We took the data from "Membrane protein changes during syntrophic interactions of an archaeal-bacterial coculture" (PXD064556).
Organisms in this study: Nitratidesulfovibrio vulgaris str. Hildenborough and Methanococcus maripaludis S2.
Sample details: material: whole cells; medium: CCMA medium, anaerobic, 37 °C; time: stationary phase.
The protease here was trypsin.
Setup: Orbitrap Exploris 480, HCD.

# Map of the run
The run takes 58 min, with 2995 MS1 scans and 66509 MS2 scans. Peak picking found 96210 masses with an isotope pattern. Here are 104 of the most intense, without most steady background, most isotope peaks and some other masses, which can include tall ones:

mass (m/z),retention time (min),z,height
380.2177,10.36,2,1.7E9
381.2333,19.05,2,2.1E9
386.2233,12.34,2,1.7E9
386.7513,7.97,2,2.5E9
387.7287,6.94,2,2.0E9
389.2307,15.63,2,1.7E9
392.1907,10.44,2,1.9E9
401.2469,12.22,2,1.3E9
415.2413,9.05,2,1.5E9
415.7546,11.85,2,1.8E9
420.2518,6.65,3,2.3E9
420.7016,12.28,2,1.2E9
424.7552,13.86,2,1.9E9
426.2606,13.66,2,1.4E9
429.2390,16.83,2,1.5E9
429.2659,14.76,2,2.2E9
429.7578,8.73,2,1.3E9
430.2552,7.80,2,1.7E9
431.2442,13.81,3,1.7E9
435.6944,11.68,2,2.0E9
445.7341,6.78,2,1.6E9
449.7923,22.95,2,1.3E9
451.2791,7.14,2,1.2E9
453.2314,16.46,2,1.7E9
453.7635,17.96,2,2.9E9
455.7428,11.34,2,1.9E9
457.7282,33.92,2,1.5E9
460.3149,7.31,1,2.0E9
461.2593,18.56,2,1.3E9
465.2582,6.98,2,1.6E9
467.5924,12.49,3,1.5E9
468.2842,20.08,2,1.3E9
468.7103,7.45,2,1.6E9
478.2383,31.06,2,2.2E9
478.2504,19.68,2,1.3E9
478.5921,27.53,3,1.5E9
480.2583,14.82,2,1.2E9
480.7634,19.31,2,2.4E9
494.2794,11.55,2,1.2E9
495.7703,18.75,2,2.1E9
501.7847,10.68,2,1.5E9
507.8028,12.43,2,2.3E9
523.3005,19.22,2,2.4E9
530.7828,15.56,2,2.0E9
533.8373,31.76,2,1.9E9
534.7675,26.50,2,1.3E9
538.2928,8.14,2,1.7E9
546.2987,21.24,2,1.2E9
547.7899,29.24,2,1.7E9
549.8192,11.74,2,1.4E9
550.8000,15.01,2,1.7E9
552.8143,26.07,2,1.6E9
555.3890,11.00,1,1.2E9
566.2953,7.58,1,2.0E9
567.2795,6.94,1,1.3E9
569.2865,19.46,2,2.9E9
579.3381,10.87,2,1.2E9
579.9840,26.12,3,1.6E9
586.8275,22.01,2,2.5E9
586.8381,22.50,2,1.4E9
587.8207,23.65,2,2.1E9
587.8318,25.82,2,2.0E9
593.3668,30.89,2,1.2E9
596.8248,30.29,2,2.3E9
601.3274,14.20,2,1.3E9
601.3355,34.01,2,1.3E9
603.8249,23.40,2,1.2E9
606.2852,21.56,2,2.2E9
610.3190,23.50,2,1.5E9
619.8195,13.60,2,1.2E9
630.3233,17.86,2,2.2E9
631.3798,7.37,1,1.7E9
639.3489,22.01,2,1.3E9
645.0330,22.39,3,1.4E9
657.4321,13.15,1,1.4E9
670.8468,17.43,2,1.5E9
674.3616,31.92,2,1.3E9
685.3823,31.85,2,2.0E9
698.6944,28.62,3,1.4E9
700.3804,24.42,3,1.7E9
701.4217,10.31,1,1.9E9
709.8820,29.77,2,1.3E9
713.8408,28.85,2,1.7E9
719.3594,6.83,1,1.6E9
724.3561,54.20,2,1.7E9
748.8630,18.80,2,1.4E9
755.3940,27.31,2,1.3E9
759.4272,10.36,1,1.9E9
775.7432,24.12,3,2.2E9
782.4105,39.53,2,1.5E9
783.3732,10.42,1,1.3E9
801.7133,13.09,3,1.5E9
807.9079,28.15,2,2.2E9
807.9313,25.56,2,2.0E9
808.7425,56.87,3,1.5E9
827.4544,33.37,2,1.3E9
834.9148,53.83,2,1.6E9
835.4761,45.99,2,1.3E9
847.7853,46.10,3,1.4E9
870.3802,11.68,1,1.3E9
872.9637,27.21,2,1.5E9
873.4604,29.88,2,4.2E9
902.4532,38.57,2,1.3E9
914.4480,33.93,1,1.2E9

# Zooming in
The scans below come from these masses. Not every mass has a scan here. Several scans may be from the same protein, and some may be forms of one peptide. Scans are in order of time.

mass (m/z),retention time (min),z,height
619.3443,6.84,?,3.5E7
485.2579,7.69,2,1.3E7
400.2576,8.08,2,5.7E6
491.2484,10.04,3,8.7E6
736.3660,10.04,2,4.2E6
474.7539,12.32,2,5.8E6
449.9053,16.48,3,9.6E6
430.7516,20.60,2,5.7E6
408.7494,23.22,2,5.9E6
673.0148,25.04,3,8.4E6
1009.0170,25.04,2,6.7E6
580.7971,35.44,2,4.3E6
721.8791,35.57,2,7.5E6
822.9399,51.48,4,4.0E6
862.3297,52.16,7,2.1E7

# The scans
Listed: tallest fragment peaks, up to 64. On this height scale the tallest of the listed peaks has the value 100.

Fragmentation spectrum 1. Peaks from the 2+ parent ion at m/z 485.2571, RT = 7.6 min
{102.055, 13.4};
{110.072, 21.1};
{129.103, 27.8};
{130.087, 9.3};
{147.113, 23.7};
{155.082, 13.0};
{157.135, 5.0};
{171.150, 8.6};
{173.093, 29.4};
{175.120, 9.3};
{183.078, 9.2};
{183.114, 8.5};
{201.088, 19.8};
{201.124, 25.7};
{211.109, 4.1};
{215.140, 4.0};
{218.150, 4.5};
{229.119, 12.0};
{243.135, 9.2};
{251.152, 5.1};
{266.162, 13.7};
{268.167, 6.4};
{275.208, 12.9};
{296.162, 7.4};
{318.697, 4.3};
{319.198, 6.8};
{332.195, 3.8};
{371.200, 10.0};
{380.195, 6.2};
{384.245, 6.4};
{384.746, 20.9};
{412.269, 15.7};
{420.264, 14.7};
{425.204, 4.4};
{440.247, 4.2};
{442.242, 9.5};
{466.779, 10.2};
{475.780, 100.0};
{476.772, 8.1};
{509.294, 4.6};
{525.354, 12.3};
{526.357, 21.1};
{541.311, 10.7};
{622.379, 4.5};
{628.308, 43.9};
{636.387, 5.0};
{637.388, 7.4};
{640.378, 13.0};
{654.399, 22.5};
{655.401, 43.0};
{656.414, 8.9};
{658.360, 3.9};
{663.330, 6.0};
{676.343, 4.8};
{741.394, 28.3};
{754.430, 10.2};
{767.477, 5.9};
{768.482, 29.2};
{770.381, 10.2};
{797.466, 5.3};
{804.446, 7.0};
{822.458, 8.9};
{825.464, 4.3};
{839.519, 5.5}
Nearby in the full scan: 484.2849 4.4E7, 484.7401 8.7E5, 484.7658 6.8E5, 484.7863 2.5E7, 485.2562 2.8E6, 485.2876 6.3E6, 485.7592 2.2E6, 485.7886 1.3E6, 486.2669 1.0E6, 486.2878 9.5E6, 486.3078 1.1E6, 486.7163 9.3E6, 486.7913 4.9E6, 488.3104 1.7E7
Explained peaks:
147.113: y1
442.242: y4
628.308: y6
741.394: y7
371.200: y7++
229.119: b2
129.103: y1-H2O
130.087: y1-NH3
266.162: y2-H2O
822.458: y8-H2O
211.109: b2-H2O
102.055: a1
201.124: a2
110.072: Imm-H
Top hit: EVIGETGHK
Certainty: 99%
From: Leucine--tRNA ligase (leuS, Q6LZD2, Methanococcus maripaludis)
Likely interfering peptide: EAIELHKK (2+), giving b2 201.088, y2 275.208, y3 412.269, y4 525.354, y5 654.399, y6 767.477

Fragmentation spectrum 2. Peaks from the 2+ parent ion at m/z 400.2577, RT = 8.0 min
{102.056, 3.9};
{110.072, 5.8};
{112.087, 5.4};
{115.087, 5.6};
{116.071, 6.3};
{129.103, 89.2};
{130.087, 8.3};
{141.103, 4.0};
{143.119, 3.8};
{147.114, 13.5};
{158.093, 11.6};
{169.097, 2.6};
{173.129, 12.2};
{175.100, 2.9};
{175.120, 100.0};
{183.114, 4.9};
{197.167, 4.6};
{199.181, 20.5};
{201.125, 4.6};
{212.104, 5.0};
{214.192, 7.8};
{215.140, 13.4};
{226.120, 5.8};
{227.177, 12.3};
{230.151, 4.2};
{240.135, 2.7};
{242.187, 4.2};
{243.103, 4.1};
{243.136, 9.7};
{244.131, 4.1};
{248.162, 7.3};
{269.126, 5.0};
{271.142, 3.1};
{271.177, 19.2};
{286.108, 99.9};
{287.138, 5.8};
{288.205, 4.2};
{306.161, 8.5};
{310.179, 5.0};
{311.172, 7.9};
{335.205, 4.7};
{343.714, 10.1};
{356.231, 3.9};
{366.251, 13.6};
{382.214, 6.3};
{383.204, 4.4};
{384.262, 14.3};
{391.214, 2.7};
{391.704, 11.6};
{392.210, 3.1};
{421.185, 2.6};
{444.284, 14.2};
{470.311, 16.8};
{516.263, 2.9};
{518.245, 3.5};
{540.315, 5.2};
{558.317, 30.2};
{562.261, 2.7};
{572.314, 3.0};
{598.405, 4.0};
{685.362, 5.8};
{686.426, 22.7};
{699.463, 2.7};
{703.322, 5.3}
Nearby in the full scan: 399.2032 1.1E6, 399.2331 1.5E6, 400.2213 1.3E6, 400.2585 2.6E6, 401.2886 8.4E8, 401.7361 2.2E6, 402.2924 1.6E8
Explained peaks:
147.114: y1
248.162: y2
444.284: y4
686.426: y6
343.714: y6++
242.187: b2
356.231: b3
129.103: y1-H2O
130.087: y1-NH3
230.151: y2-H2O
540.315: y5-H2O
335.205: y6-NH3++
214.192: a2
Top hit: IKNPVTK
Certainty: 95%
From: Leucine--tRNA ligase (leuS, Q6LZD2, Methanococcus maripaludis)

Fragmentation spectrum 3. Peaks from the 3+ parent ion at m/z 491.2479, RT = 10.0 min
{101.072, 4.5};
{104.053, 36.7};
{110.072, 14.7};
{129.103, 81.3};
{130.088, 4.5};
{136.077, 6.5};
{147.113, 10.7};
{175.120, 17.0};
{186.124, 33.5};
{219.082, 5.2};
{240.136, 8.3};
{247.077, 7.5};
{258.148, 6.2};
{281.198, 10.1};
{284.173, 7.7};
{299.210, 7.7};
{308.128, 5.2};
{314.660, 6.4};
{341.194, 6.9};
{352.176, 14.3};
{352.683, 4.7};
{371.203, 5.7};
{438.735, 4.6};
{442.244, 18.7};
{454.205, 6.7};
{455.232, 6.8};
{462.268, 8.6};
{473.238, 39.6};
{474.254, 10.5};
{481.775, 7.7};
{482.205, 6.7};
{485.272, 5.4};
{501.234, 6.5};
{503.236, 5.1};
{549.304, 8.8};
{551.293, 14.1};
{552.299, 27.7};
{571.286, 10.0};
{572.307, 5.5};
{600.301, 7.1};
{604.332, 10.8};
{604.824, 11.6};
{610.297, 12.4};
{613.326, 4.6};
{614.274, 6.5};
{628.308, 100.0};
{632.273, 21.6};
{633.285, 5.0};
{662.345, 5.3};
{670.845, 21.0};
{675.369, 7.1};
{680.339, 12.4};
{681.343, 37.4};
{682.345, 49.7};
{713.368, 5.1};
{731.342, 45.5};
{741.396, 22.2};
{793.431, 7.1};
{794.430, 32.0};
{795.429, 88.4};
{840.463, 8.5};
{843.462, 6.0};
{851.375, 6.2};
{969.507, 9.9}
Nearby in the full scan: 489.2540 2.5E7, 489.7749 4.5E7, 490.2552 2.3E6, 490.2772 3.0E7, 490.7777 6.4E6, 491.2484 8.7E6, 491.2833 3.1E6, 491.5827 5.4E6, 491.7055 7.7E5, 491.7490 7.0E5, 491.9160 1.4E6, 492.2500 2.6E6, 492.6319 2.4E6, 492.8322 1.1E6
Relative to scan 1, the neutral mass is about 502.22 Da heavier. The peaks in common include that scan's y1, y4, y6, y7 and y7++. Shifted by that mass: that scan's b2 to 731.342 (b6 here).
Explained peaks:
147.113: y1
284.173: y2
341.194: y3
442.244: y4
571.286: y5
628.308: y6
314.660: y6++
741.396: y7
371.203: y7++
840.463: y8
969.507: y9
549.304: y10++
613.326: y11++
670.845: y12++
247.077: b2
503.236: b4
632.273: b5
731.342: b6
129.103: y1-H2O
130.088: y1-NH3
610.297: y6-H2O
604.332: y11-H2O++
604.824: y11-NH3++
308.128: b5-NH3++
219.082: a2
240.136: internal-KE-H2O
258.148: internal-KE
501.234: internal-DQKE
101.072: Imm-Q
104.053: Imm-M
110.072: Imm-H
Top hit: MDQKEVIGETGHK
Certainty: 99%
From: Leucine--tRNA ligase (leuS, Q6LZD2, Methanococcus maripaludis)
Likely interfering peptide: GKLEGGVYR (2+), giving y1 175.120, b2 186.124, b3 299.210, b5 485.272, y5 551.293, y6 680.339

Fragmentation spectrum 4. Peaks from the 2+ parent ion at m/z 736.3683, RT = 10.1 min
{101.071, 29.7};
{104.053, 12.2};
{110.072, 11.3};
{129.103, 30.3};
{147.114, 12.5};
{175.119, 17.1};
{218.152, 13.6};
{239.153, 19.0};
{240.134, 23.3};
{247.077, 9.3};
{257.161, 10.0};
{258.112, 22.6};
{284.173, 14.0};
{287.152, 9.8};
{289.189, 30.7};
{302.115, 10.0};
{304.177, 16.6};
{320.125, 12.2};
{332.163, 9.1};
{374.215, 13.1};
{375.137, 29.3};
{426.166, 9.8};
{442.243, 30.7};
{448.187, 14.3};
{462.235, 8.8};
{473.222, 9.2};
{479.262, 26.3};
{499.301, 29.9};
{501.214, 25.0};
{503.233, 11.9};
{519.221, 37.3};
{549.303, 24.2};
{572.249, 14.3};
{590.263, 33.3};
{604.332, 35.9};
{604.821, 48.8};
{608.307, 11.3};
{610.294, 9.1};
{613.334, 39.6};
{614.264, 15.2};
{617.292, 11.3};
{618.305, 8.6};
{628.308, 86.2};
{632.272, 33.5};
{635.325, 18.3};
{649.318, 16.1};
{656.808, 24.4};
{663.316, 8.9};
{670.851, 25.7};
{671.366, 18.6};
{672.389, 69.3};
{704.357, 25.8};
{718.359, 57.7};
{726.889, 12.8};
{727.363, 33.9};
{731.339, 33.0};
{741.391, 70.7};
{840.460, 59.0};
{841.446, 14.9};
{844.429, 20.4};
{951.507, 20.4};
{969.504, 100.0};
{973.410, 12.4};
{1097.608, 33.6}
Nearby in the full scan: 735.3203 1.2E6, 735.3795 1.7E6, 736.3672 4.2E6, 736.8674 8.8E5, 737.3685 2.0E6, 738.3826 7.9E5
Same neutral mass as scan 3, at another charge and at about the same time. Recurring here: that scan's y4, y6, y7, y8, y9, y10++, y11++ and y12++.
Explained peaks:
147.114: y1
284.173: y2
442.243: y4
628.308: y6
741.391: y7
840.460: y8
969.504: y9
1097.608: y10
549.303: y10++
613.334: y11++
670.851: y12++
247.077: b2
375.137: b3
503.233: b4
632.272: b5
731.339: b6
844.429: b7
663.316: b12++
129.103: y1-H2O
610.294: y6-H2O
604.332: y11-H2O++
604.821: y11-NH3++
614.264: b5-H2O
727.363: prec-H2O++
257.161: internal-QK
101.071: Imm-Q
104.053: Imm-M
110.072: Imm-H
Top hit: MDQKEVIGETGHK
Certainty: 99%
From: Leucine--tRNA ligase (leuS, Q6LZD2, Methanococcus maripaludis)

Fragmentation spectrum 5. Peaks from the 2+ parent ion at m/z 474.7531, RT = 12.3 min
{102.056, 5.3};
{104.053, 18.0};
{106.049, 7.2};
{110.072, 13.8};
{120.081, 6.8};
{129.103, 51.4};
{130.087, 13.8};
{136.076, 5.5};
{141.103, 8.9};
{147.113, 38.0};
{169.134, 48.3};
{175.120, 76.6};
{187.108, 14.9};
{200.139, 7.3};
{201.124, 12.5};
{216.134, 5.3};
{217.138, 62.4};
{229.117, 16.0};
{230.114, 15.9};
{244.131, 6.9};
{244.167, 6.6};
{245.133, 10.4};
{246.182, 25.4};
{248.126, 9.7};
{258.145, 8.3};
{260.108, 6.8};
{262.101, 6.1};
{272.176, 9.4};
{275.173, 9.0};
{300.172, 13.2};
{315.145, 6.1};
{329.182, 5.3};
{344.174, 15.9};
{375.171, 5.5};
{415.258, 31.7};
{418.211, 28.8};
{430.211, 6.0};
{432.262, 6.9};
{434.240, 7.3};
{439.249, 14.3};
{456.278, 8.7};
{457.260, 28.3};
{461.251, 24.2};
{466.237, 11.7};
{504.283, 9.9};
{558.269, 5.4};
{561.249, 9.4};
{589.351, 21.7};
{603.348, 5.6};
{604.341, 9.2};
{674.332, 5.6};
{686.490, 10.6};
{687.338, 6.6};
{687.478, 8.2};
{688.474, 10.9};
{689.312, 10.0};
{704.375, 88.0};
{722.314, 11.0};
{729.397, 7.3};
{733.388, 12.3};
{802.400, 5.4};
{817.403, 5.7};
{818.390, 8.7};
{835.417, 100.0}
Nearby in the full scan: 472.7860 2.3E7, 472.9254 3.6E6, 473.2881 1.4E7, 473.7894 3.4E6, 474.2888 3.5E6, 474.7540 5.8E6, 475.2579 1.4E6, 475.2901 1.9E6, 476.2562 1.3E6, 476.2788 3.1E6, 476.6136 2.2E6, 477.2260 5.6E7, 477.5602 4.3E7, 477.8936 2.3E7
Explained peaks:
147.113: y1
275.173: y2
461.251: y3
589.351: y4
704.375: y5
835.417: y6
418.211: y6++
245.133: b2
674.332: b5
802.400: b6
129.103: y1-H2O
130.087: y1-NH3
258.145: y2-NH3
344.174: y5-NH3++
817.403: y6-H2O
818.390: y6-NH3
217.138: a2
466.237: prec-NH3++
216.134: internal-DK-CO
244.131: internal-DK
315.145: internal-WQ
375.171: internal-MDK
430.211: internal-DKW
558.269: internal-DKWQ
561.249: internal-MDKW
104.053: Imm-M
Top hit: IMDKWQK
Certainty: 99%
From: Leucine--tRNA ligase (leuS, Q6LZD2, Methanococcus maripaludis)

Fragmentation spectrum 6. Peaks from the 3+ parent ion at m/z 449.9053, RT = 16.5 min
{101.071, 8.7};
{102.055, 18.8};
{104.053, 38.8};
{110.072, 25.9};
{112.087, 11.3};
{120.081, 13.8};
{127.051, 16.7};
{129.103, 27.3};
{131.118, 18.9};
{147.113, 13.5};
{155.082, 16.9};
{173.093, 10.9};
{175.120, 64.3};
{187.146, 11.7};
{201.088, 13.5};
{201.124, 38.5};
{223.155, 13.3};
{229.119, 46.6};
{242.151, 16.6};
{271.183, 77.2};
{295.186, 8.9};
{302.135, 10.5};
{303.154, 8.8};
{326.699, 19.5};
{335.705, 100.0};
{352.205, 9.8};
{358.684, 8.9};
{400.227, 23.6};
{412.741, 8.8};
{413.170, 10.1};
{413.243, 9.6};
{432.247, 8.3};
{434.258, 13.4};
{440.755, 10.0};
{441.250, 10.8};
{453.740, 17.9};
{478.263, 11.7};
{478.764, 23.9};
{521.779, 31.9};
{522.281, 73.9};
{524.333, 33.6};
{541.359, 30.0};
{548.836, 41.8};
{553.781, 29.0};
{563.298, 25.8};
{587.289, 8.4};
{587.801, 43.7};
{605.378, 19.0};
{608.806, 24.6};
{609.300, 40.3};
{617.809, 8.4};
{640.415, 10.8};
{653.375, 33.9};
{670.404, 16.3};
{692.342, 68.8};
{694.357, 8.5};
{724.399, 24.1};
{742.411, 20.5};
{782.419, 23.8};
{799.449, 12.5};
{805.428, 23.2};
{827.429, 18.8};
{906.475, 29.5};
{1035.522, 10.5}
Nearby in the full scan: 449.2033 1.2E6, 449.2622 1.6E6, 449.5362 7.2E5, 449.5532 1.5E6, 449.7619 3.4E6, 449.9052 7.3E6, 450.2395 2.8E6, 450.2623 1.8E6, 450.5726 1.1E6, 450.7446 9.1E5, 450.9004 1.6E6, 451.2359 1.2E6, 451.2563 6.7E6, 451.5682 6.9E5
Explained peaks:
147.113: y1
434.258: y3
563.298: y4
692.342: y5
805.428: y6
906.475: y7
453.740: y7++
1035.522: y8
553.781: y9++
617.809: y10++
242.151: b2
129.103: y1-H2O
608.806: y10-H2O++
609.300: y10-NH3++
302.135: internal-AET
101.071: Imm-Q
102.055: Imm-E
104.053: Imm-M
112.087: Imm-R-NH3
Top hit: IQAETIEEMRK
Certainty: 99%
From: Leucine--tRNA ligase (leuS, Q6LZD2, Methanococcus maripaludis)

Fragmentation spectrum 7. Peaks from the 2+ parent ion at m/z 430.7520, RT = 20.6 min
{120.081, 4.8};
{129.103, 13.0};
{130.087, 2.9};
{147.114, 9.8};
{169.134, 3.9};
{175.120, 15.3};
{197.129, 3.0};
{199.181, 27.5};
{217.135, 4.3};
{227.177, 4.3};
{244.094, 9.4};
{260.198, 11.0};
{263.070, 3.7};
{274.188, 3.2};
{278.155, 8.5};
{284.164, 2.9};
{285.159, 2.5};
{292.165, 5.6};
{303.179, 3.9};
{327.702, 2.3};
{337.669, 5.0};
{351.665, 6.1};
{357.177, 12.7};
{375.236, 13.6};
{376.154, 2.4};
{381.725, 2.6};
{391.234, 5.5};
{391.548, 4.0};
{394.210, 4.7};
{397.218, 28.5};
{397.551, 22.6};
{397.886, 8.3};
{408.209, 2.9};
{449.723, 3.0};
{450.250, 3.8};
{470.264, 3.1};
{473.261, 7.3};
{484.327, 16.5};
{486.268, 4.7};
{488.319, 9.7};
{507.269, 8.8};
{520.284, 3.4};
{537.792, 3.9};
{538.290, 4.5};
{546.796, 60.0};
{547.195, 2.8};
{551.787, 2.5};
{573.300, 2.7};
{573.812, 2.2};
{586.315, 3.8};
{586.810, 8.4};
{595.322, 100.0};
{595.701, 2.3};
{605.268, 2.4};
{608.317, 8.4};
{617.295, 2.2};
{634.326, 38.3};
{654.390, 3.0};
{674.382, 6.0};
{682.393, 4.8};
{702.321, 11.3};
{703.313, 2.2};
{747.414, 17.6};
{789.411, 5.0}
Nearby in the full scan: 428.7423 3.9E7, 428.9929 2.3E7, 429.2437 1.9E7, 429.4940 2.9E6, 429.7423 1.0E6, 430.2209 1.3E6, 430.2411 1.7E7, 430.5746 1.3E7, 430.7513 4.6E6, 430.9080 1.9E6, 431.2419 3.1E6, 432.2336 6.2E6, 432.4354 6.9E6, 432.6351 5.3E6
Explained peaks:
147.114: y1
278.155: y2
520.284: y4
634.326: y5
747.414: y6
227.177: b2
470.264: b4
129.103: y1-H2O
130.087: y1-NH3
617.295: y5-NH3
199.181: a2
357.177: internal-INE
Top hit: LINEIMK
Certainty: 99%
From: Leucine--tRNA ligase (leuS, Q6LZD2, Methanococcus maripaludis)

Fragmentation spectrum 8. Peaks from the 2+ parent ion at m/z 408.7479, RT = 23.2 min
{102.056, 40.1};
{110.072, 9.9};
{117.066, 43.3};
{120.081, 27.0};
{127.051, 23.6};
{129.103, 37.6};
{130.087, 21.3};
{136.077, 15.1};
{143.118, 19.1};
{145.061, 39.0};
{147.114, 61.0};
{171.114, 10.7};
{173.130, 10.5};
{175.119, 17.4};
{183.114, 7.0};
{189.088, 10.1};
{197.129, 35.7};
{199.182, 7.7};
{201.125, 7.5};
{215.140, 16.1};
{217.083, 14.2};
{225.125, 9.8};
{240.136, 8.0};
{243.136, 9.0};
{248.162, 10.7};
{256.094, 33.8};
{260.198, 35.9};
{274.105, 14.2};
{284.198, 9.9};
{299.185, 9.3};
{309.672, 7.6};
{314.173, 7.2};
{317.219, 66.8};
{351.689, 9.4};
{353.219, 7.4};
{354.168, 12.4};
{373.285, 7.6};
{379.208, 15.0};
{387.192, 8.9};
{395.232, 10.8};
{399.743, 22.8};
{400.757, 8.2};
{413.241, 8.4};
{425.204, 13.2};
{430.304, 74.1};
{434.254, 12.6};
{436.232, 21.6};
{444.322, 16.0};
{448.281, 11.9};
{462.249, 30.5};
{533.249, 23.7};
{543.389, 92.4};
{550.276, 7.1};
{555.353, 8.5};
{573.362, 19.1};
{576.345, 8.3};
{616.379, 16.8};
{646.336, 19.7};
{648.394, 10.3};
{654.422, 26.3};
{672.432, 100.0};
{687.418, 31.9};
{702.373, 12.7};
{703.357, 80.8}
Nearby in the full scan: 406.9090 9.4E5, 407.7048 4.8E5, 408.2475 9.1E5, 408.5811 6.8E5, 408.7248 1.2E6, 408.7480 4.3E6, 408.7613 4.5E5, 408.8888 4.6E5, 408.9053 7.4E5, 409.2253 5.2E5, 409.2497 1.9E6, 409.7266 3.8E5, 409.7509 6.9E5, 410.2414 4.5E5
Explained peaks:
147.114: y1
260.198: y2
317.219: y3
430.304: y4
543.389: y5
672.432: y6
145.061: b2
274.105: b3
387.192: b4
129.103: y1-H2O
130.087: y1-NH3
654.422: y6-H2O
127.051: b2-H2O
256.094: b3-H2O
117.066: a2
399.743: prec-H2O++
143.118: internal-LG-CO
171.114: internal-LG
189.088: internal-SE-CO
215.140: internal-EL-CO
217.083: internal-SE
225.125: internal-EL-H2O
243.136: internal-EL
284.198: internal-LLG
413.241: internal-ELLG
102.056: Imm-E
Top hit: GSELLGLK
Certainty: 50%
Runners-up: GSELIGLK, probability 50%
Mass alone cannot separate the I and L versions.
From: Leucine--tRNA ligase (leuS, Q6LZD2, Methanococcus maripaludis)

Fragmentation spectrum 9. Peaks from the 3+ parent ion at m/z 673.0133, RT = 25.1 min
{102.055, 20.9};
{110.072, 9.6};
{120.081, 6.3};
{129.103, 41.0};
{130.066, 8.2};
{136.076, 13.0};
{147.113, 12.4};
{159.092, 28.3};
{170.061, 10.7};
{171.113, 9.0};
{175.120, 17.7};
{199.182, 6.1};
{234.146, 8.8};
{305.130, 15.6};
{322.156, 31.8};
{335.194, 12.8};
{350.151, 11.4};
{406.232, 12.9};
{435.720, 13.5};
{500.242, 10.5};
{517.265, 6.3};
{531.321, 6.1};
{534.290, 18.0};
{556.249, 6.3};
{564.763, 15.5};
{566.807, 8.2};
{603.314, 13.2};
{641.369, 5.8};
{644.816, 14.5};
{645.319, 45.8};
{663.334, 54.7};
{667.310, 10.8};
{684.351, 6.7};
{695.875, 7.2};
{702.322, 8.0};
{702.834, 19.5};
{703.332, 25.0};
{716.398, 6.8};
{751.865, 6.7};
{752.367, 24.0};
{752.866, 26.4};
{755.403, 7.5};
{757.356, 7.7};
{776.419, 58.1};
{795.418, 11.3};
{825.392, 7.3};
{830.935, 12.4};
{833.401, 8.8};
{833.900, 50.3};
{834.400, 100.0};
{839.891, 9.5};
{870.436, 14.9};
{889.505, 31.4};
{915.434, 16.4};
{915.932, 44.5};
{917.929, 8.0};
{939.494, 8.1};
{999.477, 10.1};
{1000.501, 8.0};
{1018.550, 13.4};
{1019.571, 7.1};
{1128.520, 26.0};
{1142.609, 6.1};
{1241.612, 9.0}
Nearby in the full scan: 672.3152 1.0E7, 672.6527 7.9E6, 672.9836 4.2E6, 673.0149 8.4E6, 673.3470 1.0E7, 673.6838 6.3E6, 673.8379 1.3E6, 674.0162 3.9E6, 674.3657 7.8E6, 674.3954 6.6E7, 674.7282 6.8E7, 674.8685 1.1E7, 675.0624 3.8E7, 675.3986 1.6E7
Explained peaks:
147.113: y1
234.146: y2
335.194: y3
406.232: y4
534.290: y5
663.334: y6
776.419: y7
889.505: y8
1018.550: y9
752.866: y13++
171.113: b2
641.369: b6
755.403: b7
870.436: b8
435.720: b8++
999.477: b9
500.242: b9++
1128.520: b10
564.763: b10++
1241.612: b11
129.103: y1-H2O
517.265: y5-NH3
645.319: y6-H2O
556.249: b10-NH3++
833.401: b15-NH3++
102.055: Imm-E
Top hit: LGVKDQNDEELLEQATSK
Certainty: 99%
From: a variant or close relative of Leucine--tRNA ligase (leuS, Q6LZD2, Methanococcus maripaludis)

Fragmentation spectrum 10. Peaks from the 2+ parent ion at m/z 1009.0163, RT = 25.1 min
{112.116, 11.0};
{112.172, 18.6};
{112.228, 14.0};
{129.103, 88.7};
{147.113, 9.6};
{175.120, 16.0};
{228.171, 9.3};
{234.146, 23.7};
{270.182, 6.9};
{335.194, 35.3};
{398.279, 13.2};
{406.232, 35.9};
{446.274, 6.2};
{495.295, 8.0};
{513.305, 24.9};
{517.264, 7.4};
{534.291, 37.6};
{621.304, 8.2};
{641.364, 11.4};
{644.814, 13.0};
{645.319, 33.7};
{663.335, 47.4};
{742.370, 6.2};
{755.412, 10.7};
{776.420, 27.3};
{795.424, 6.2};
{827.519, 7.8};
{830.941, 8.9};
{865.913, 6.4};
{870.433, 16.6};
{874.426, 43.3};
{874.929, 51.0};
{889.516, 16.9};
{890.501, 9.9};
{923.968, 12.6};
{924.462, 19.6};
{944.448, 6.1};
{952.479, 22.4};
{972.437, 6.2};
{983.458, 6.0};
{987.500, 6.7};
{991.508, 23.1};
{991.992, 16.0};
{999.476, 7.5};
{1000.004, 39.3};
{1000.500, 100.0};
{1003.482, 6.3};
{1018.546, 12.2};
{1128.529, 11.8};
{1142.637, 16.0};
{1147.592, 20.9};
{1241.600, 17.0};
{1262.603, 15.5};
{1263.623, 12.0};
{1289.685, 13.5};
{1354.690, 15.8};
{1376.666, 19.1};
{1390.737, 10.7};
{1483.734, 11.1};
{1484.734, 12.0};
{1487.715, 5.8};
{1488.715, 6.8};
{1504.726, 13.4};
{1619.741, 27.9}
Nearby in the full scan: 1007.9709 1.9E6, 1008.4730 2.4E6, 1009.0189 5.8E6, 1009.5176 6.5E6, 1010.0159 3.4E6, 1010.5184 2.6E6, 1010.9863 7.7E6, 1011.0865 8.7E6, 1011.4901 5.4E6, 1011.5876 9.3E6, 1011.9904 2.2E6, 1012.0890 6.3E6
Same neutral mass as scan 9, in a different charge state and at about the same time. Recurring here: that scan's y2, y3, y4, y5, y6, y7, y8 and y9.
Explained peaks:
147.113: y1
234.146: y2
335.194: y3
406.232: y4
534.291: y5
663.335: y6
776.420: y7
889.516: y8
1018.546: y9
1147.592: y10
1262.603: y11
1376.666: y12
1504.726: y13
1619.741: y14
874.426: y15++
923.968: y16++
952.479: y17++
270.182: b3
398.279: b4
513.305: b5
641.364: b6
755.412: b7
870.433: b8
999.476: b9
1128.529: b10
1241.600: b11
621.304: b11++
1354.690: b12
1483.734: b13
742.370: b13++
129.103: y1-H2O
517.264: y5-NH3
645.319: y6-H2O
1487.715: y13-NH3
865.913: y15-NH3++
495.295: b5-H2O
1000.004: prec-H2O++
1000.500: prec-NH3++
228.171: internal-VK
874.929: y15++ M+1
924.462: y16++ M+1
1484.734: b13 M+1
1488.715: y13-NH3 M+1
Top hit: LGVKDQNDEELLEQATSK
Certainty: 99%
From: a variant or close relative of Leucine--tRNA ligase (leuS, Q6LZD2, Methanococcus maripaludis)

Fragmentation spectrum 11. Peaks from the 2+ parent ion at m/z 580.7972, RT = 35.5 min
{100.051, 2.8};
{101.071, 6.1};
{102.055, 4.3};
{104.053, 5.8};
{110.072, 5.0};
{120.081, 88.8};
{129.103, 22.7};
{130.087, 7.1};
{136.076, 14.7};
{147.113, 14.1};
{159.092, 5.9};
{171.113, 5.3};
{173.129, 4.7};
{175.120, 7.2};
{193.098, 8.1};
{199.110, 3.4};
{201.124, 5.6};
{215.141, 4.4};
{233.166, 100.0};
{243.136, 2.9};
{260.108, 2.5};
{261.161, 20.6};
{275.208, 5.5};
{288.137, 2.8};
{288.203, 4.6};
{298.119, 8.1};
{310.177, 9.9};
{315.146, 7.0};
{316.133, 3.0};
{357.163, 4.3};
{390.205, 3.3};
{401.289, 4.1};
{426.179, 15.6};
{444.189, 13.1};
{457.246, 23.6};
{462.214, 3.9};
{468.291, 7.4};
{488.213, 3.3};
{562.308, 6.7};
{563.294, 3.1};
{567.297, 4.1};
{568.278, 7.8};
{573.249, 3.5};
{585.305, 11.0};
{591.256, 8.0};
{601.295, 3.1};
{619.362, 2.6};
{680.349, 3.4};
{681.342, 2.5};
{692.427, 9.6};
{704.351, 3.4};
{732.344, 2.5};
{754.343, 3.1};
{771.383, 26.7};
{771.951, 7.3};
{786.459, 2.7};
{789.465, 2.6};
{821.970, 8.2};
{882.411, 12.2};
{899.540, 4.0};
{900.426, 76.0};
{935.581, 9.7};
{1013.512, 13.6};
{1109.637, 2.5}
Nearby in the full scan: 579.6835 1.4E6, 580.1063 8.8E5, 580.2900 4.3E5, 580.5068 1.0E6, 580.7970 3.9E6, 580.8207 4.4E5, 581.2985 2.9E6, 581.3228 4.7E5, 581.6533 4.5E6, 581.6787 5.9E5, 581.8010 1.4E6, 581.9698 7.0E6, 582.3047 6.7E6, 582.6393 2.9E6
Explained peaks:
147.113: y1
310.177: y2
457.246: y3
585.305: y4
771.383: y5
900.426: y6
1013.512: y7
261.161: b2
390.205: b3
129.103: y1-H2O
130.087: y1-NH3
567.297: y4-H2O
568.278: y4-NH3
882.411: y6-H2O
233.166: a2
215.141: internal-IE-CO
243.136: internal-IE
288.137: internal-EW-CO
298.119: internal-EW-H2O
315.146: internal-WQ
316.133: internal-EW
426.179: internal-EWQ-H2O
444.189: internal-EWQ
462.214: internal-WQF
591.256: internal-EWQF
101.071: Imm-Q
102.055: Imm-E
120.081: Imm-F
136.076: Imm-Y
159.092: Imm-W
Top hit: FIEWQFYK
Certainty: 99%
From: Leucine--tRNA ligase (leuS, Q6LZD2, Methanococcus maripaludis)

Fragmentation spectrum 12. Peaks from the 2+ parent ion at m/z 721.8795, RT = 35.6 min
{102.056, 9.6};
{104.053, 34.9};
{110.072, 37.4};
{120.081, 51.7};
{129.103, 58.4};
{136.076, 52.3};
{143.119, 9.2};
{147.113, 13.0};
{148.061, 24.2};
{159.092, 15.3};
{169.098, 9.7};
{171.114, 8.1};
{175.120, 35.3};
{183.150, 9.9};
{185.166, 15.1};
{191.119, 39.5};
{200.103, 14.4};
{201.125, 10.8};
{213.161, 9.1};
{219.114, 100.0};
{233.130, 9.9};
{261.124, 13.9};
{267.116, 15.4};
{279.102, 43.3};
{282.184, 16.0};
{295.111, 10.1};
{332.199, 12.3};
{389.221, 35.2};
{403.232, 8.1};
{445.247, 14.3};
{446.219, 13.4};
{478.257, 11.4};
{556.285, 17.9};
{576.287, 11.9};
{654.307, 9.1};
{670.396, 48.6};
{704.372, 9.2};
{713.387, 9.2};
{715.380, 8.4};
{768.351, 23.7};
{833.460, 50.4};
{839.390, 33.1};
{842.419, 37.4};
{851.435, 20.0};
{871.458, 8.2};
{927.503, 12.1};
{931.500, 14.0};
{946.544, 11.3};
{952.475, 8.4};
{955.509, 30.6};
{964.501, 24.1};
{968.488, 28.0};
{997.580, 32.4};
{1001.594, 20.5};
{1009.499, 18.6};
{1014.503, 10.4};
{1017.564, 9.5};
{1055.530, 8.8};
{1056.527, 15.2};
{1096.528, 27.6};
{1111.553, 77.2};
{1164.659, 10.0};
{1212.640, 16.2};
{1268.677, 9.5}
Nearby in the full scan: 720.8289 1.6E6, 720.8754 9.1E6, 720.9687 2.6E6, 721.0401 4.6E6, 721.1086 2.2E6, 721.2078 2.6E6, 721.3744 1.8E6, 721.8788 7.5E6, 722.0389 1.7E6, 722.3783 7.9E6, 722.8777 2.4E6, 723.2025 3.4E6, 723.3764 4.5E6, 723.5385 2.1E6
Explained peaks:
148.061: y1
279.102: y2
851.435: y7
1014.503: y8
1111.553: y9
556.285: y9++
219.114: b2
332.199: b3
1001.594: b9
1164.659: b10
191.119: a2
282.184: internal-AIP
389.221: internal-PYK
445.247: internal-AIPY
576.287: internal-PAIYM
670.396: internal-PYKPAI
102.056: Imm-E
104.053: Imm-M
120.081: Imm-F
136.076: Imm-Y
Top hit: FAIPYKPAIYME
Certainty: 99%
From: Leucine--tRNA ligase (leuS, Q6LZD2, Methanococcus maripaludis)

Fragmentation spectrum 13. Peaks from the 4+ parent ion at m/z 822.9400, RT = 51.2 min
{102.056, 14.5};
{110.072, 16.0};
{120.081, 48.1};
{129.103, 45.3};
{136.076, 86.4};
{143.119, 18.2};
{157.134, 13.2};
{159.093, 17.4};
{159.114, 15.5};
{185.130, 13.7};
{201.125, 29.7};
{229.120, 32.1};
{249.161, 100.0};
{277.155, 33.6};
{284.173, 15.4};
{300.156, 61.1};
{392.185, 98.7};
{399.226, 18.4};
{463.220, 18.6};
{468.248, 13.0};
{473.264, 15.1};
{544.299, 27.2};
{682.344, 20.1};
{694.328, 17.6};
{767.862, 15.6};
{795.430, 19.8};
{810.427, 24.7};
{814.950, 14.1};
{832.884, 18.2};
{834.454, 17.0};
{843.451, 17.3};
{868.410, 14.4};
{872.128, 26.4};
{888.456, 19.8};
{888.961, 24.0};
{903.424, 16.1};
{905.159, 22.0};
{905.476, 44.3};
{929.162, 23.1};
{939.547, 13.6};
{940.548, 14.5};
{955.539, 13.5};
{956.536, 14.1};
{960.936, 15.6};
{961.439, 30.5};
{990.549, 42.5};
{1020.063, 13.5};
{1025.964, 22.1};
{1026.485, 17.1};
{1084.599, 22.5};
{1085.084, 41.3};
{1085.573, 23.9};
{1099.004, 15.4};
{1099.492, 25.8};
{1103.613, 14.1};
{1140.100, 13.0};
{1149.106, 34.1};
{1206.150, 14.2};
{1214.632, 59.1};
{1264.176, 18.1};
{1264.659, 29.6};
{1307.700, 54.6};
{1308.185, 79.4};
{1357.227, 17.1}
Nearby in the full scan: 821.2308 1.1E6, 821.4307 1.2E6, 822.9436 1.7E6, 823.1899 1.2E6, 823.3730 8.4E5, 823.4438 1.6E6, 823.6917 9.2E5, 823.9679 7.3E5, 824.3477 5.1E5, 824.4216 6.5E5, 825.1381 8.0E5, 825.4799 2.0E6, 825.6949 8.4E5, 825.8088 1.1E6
Explained peaks:
284.173: y2
939.547: y7
955.539: y16++
1020.063: y17++
1084.599: y18++
1149.106: y19++
1214.632: y20++
1264.176: y21++
1307.700: y22++
872.128: y22+++
1357.227: y23++
905.159: y23+++
277.155: b2
392.185: b3
129.103: y1-H2O
1140.100: y19-H2O++
843.451: b8-H2O
249.161: a2
300.156: internal-DLA
399.226: internal-DLAV
463.220: internal-YDLA
102.056: Imm-E
110.072: Imm-H
136.076: Imm-Y
159.093: Imm-W
940.548: y7 M+1
Top hit: LYDLAVSVMEEESAEKELSLIDKWLLHK
Certainty: 90%
From: Leucine--tRNA ligase (leuS, Q6LZD2, Methanococcus maripaludis)

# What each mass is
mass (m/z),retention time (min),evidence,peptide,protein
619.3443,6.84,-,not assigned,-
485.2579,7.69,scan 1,EVIGETGHK,leuS
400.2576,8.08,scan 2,IKNPVTK,leuS
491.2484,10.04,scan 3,MDQKEVIGETGHK,leuS
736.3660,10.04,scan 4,MDQKEVIGETGHK,leuS
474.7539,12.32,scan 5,IMDKWQK,leuS
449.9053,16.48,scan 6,IQAETIEEMRK,leuS
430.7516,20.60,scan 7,LINEIMK,leuS
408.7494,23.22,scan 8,GSELLGLK (I or L uncertain),leuS
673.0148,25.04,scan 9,LGVKDQNDEELLEQATSK,a variant or close relative of leuS
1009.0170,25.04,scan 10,LGVKDQNDEELLEQATSK,a variant or close relative of leuS
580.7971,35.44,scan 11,FIEWQFYK,leuS
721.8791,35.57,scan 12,FAIPYKPAIYME,leuS
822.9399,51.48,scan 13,LYDLAVSVMEEESAEKELSLIDKWLLHK,leuS
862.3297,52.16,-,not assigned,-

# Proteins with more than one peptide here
- Scans 1, 2, 3, 4, 5, 6, 7, 8, 9, 10, 11, 12 and 13: 11 peptides of Leucine--tRNA ligase (leuS, Q6LZD2, Methanococcus maripaludis) or of its close relatives.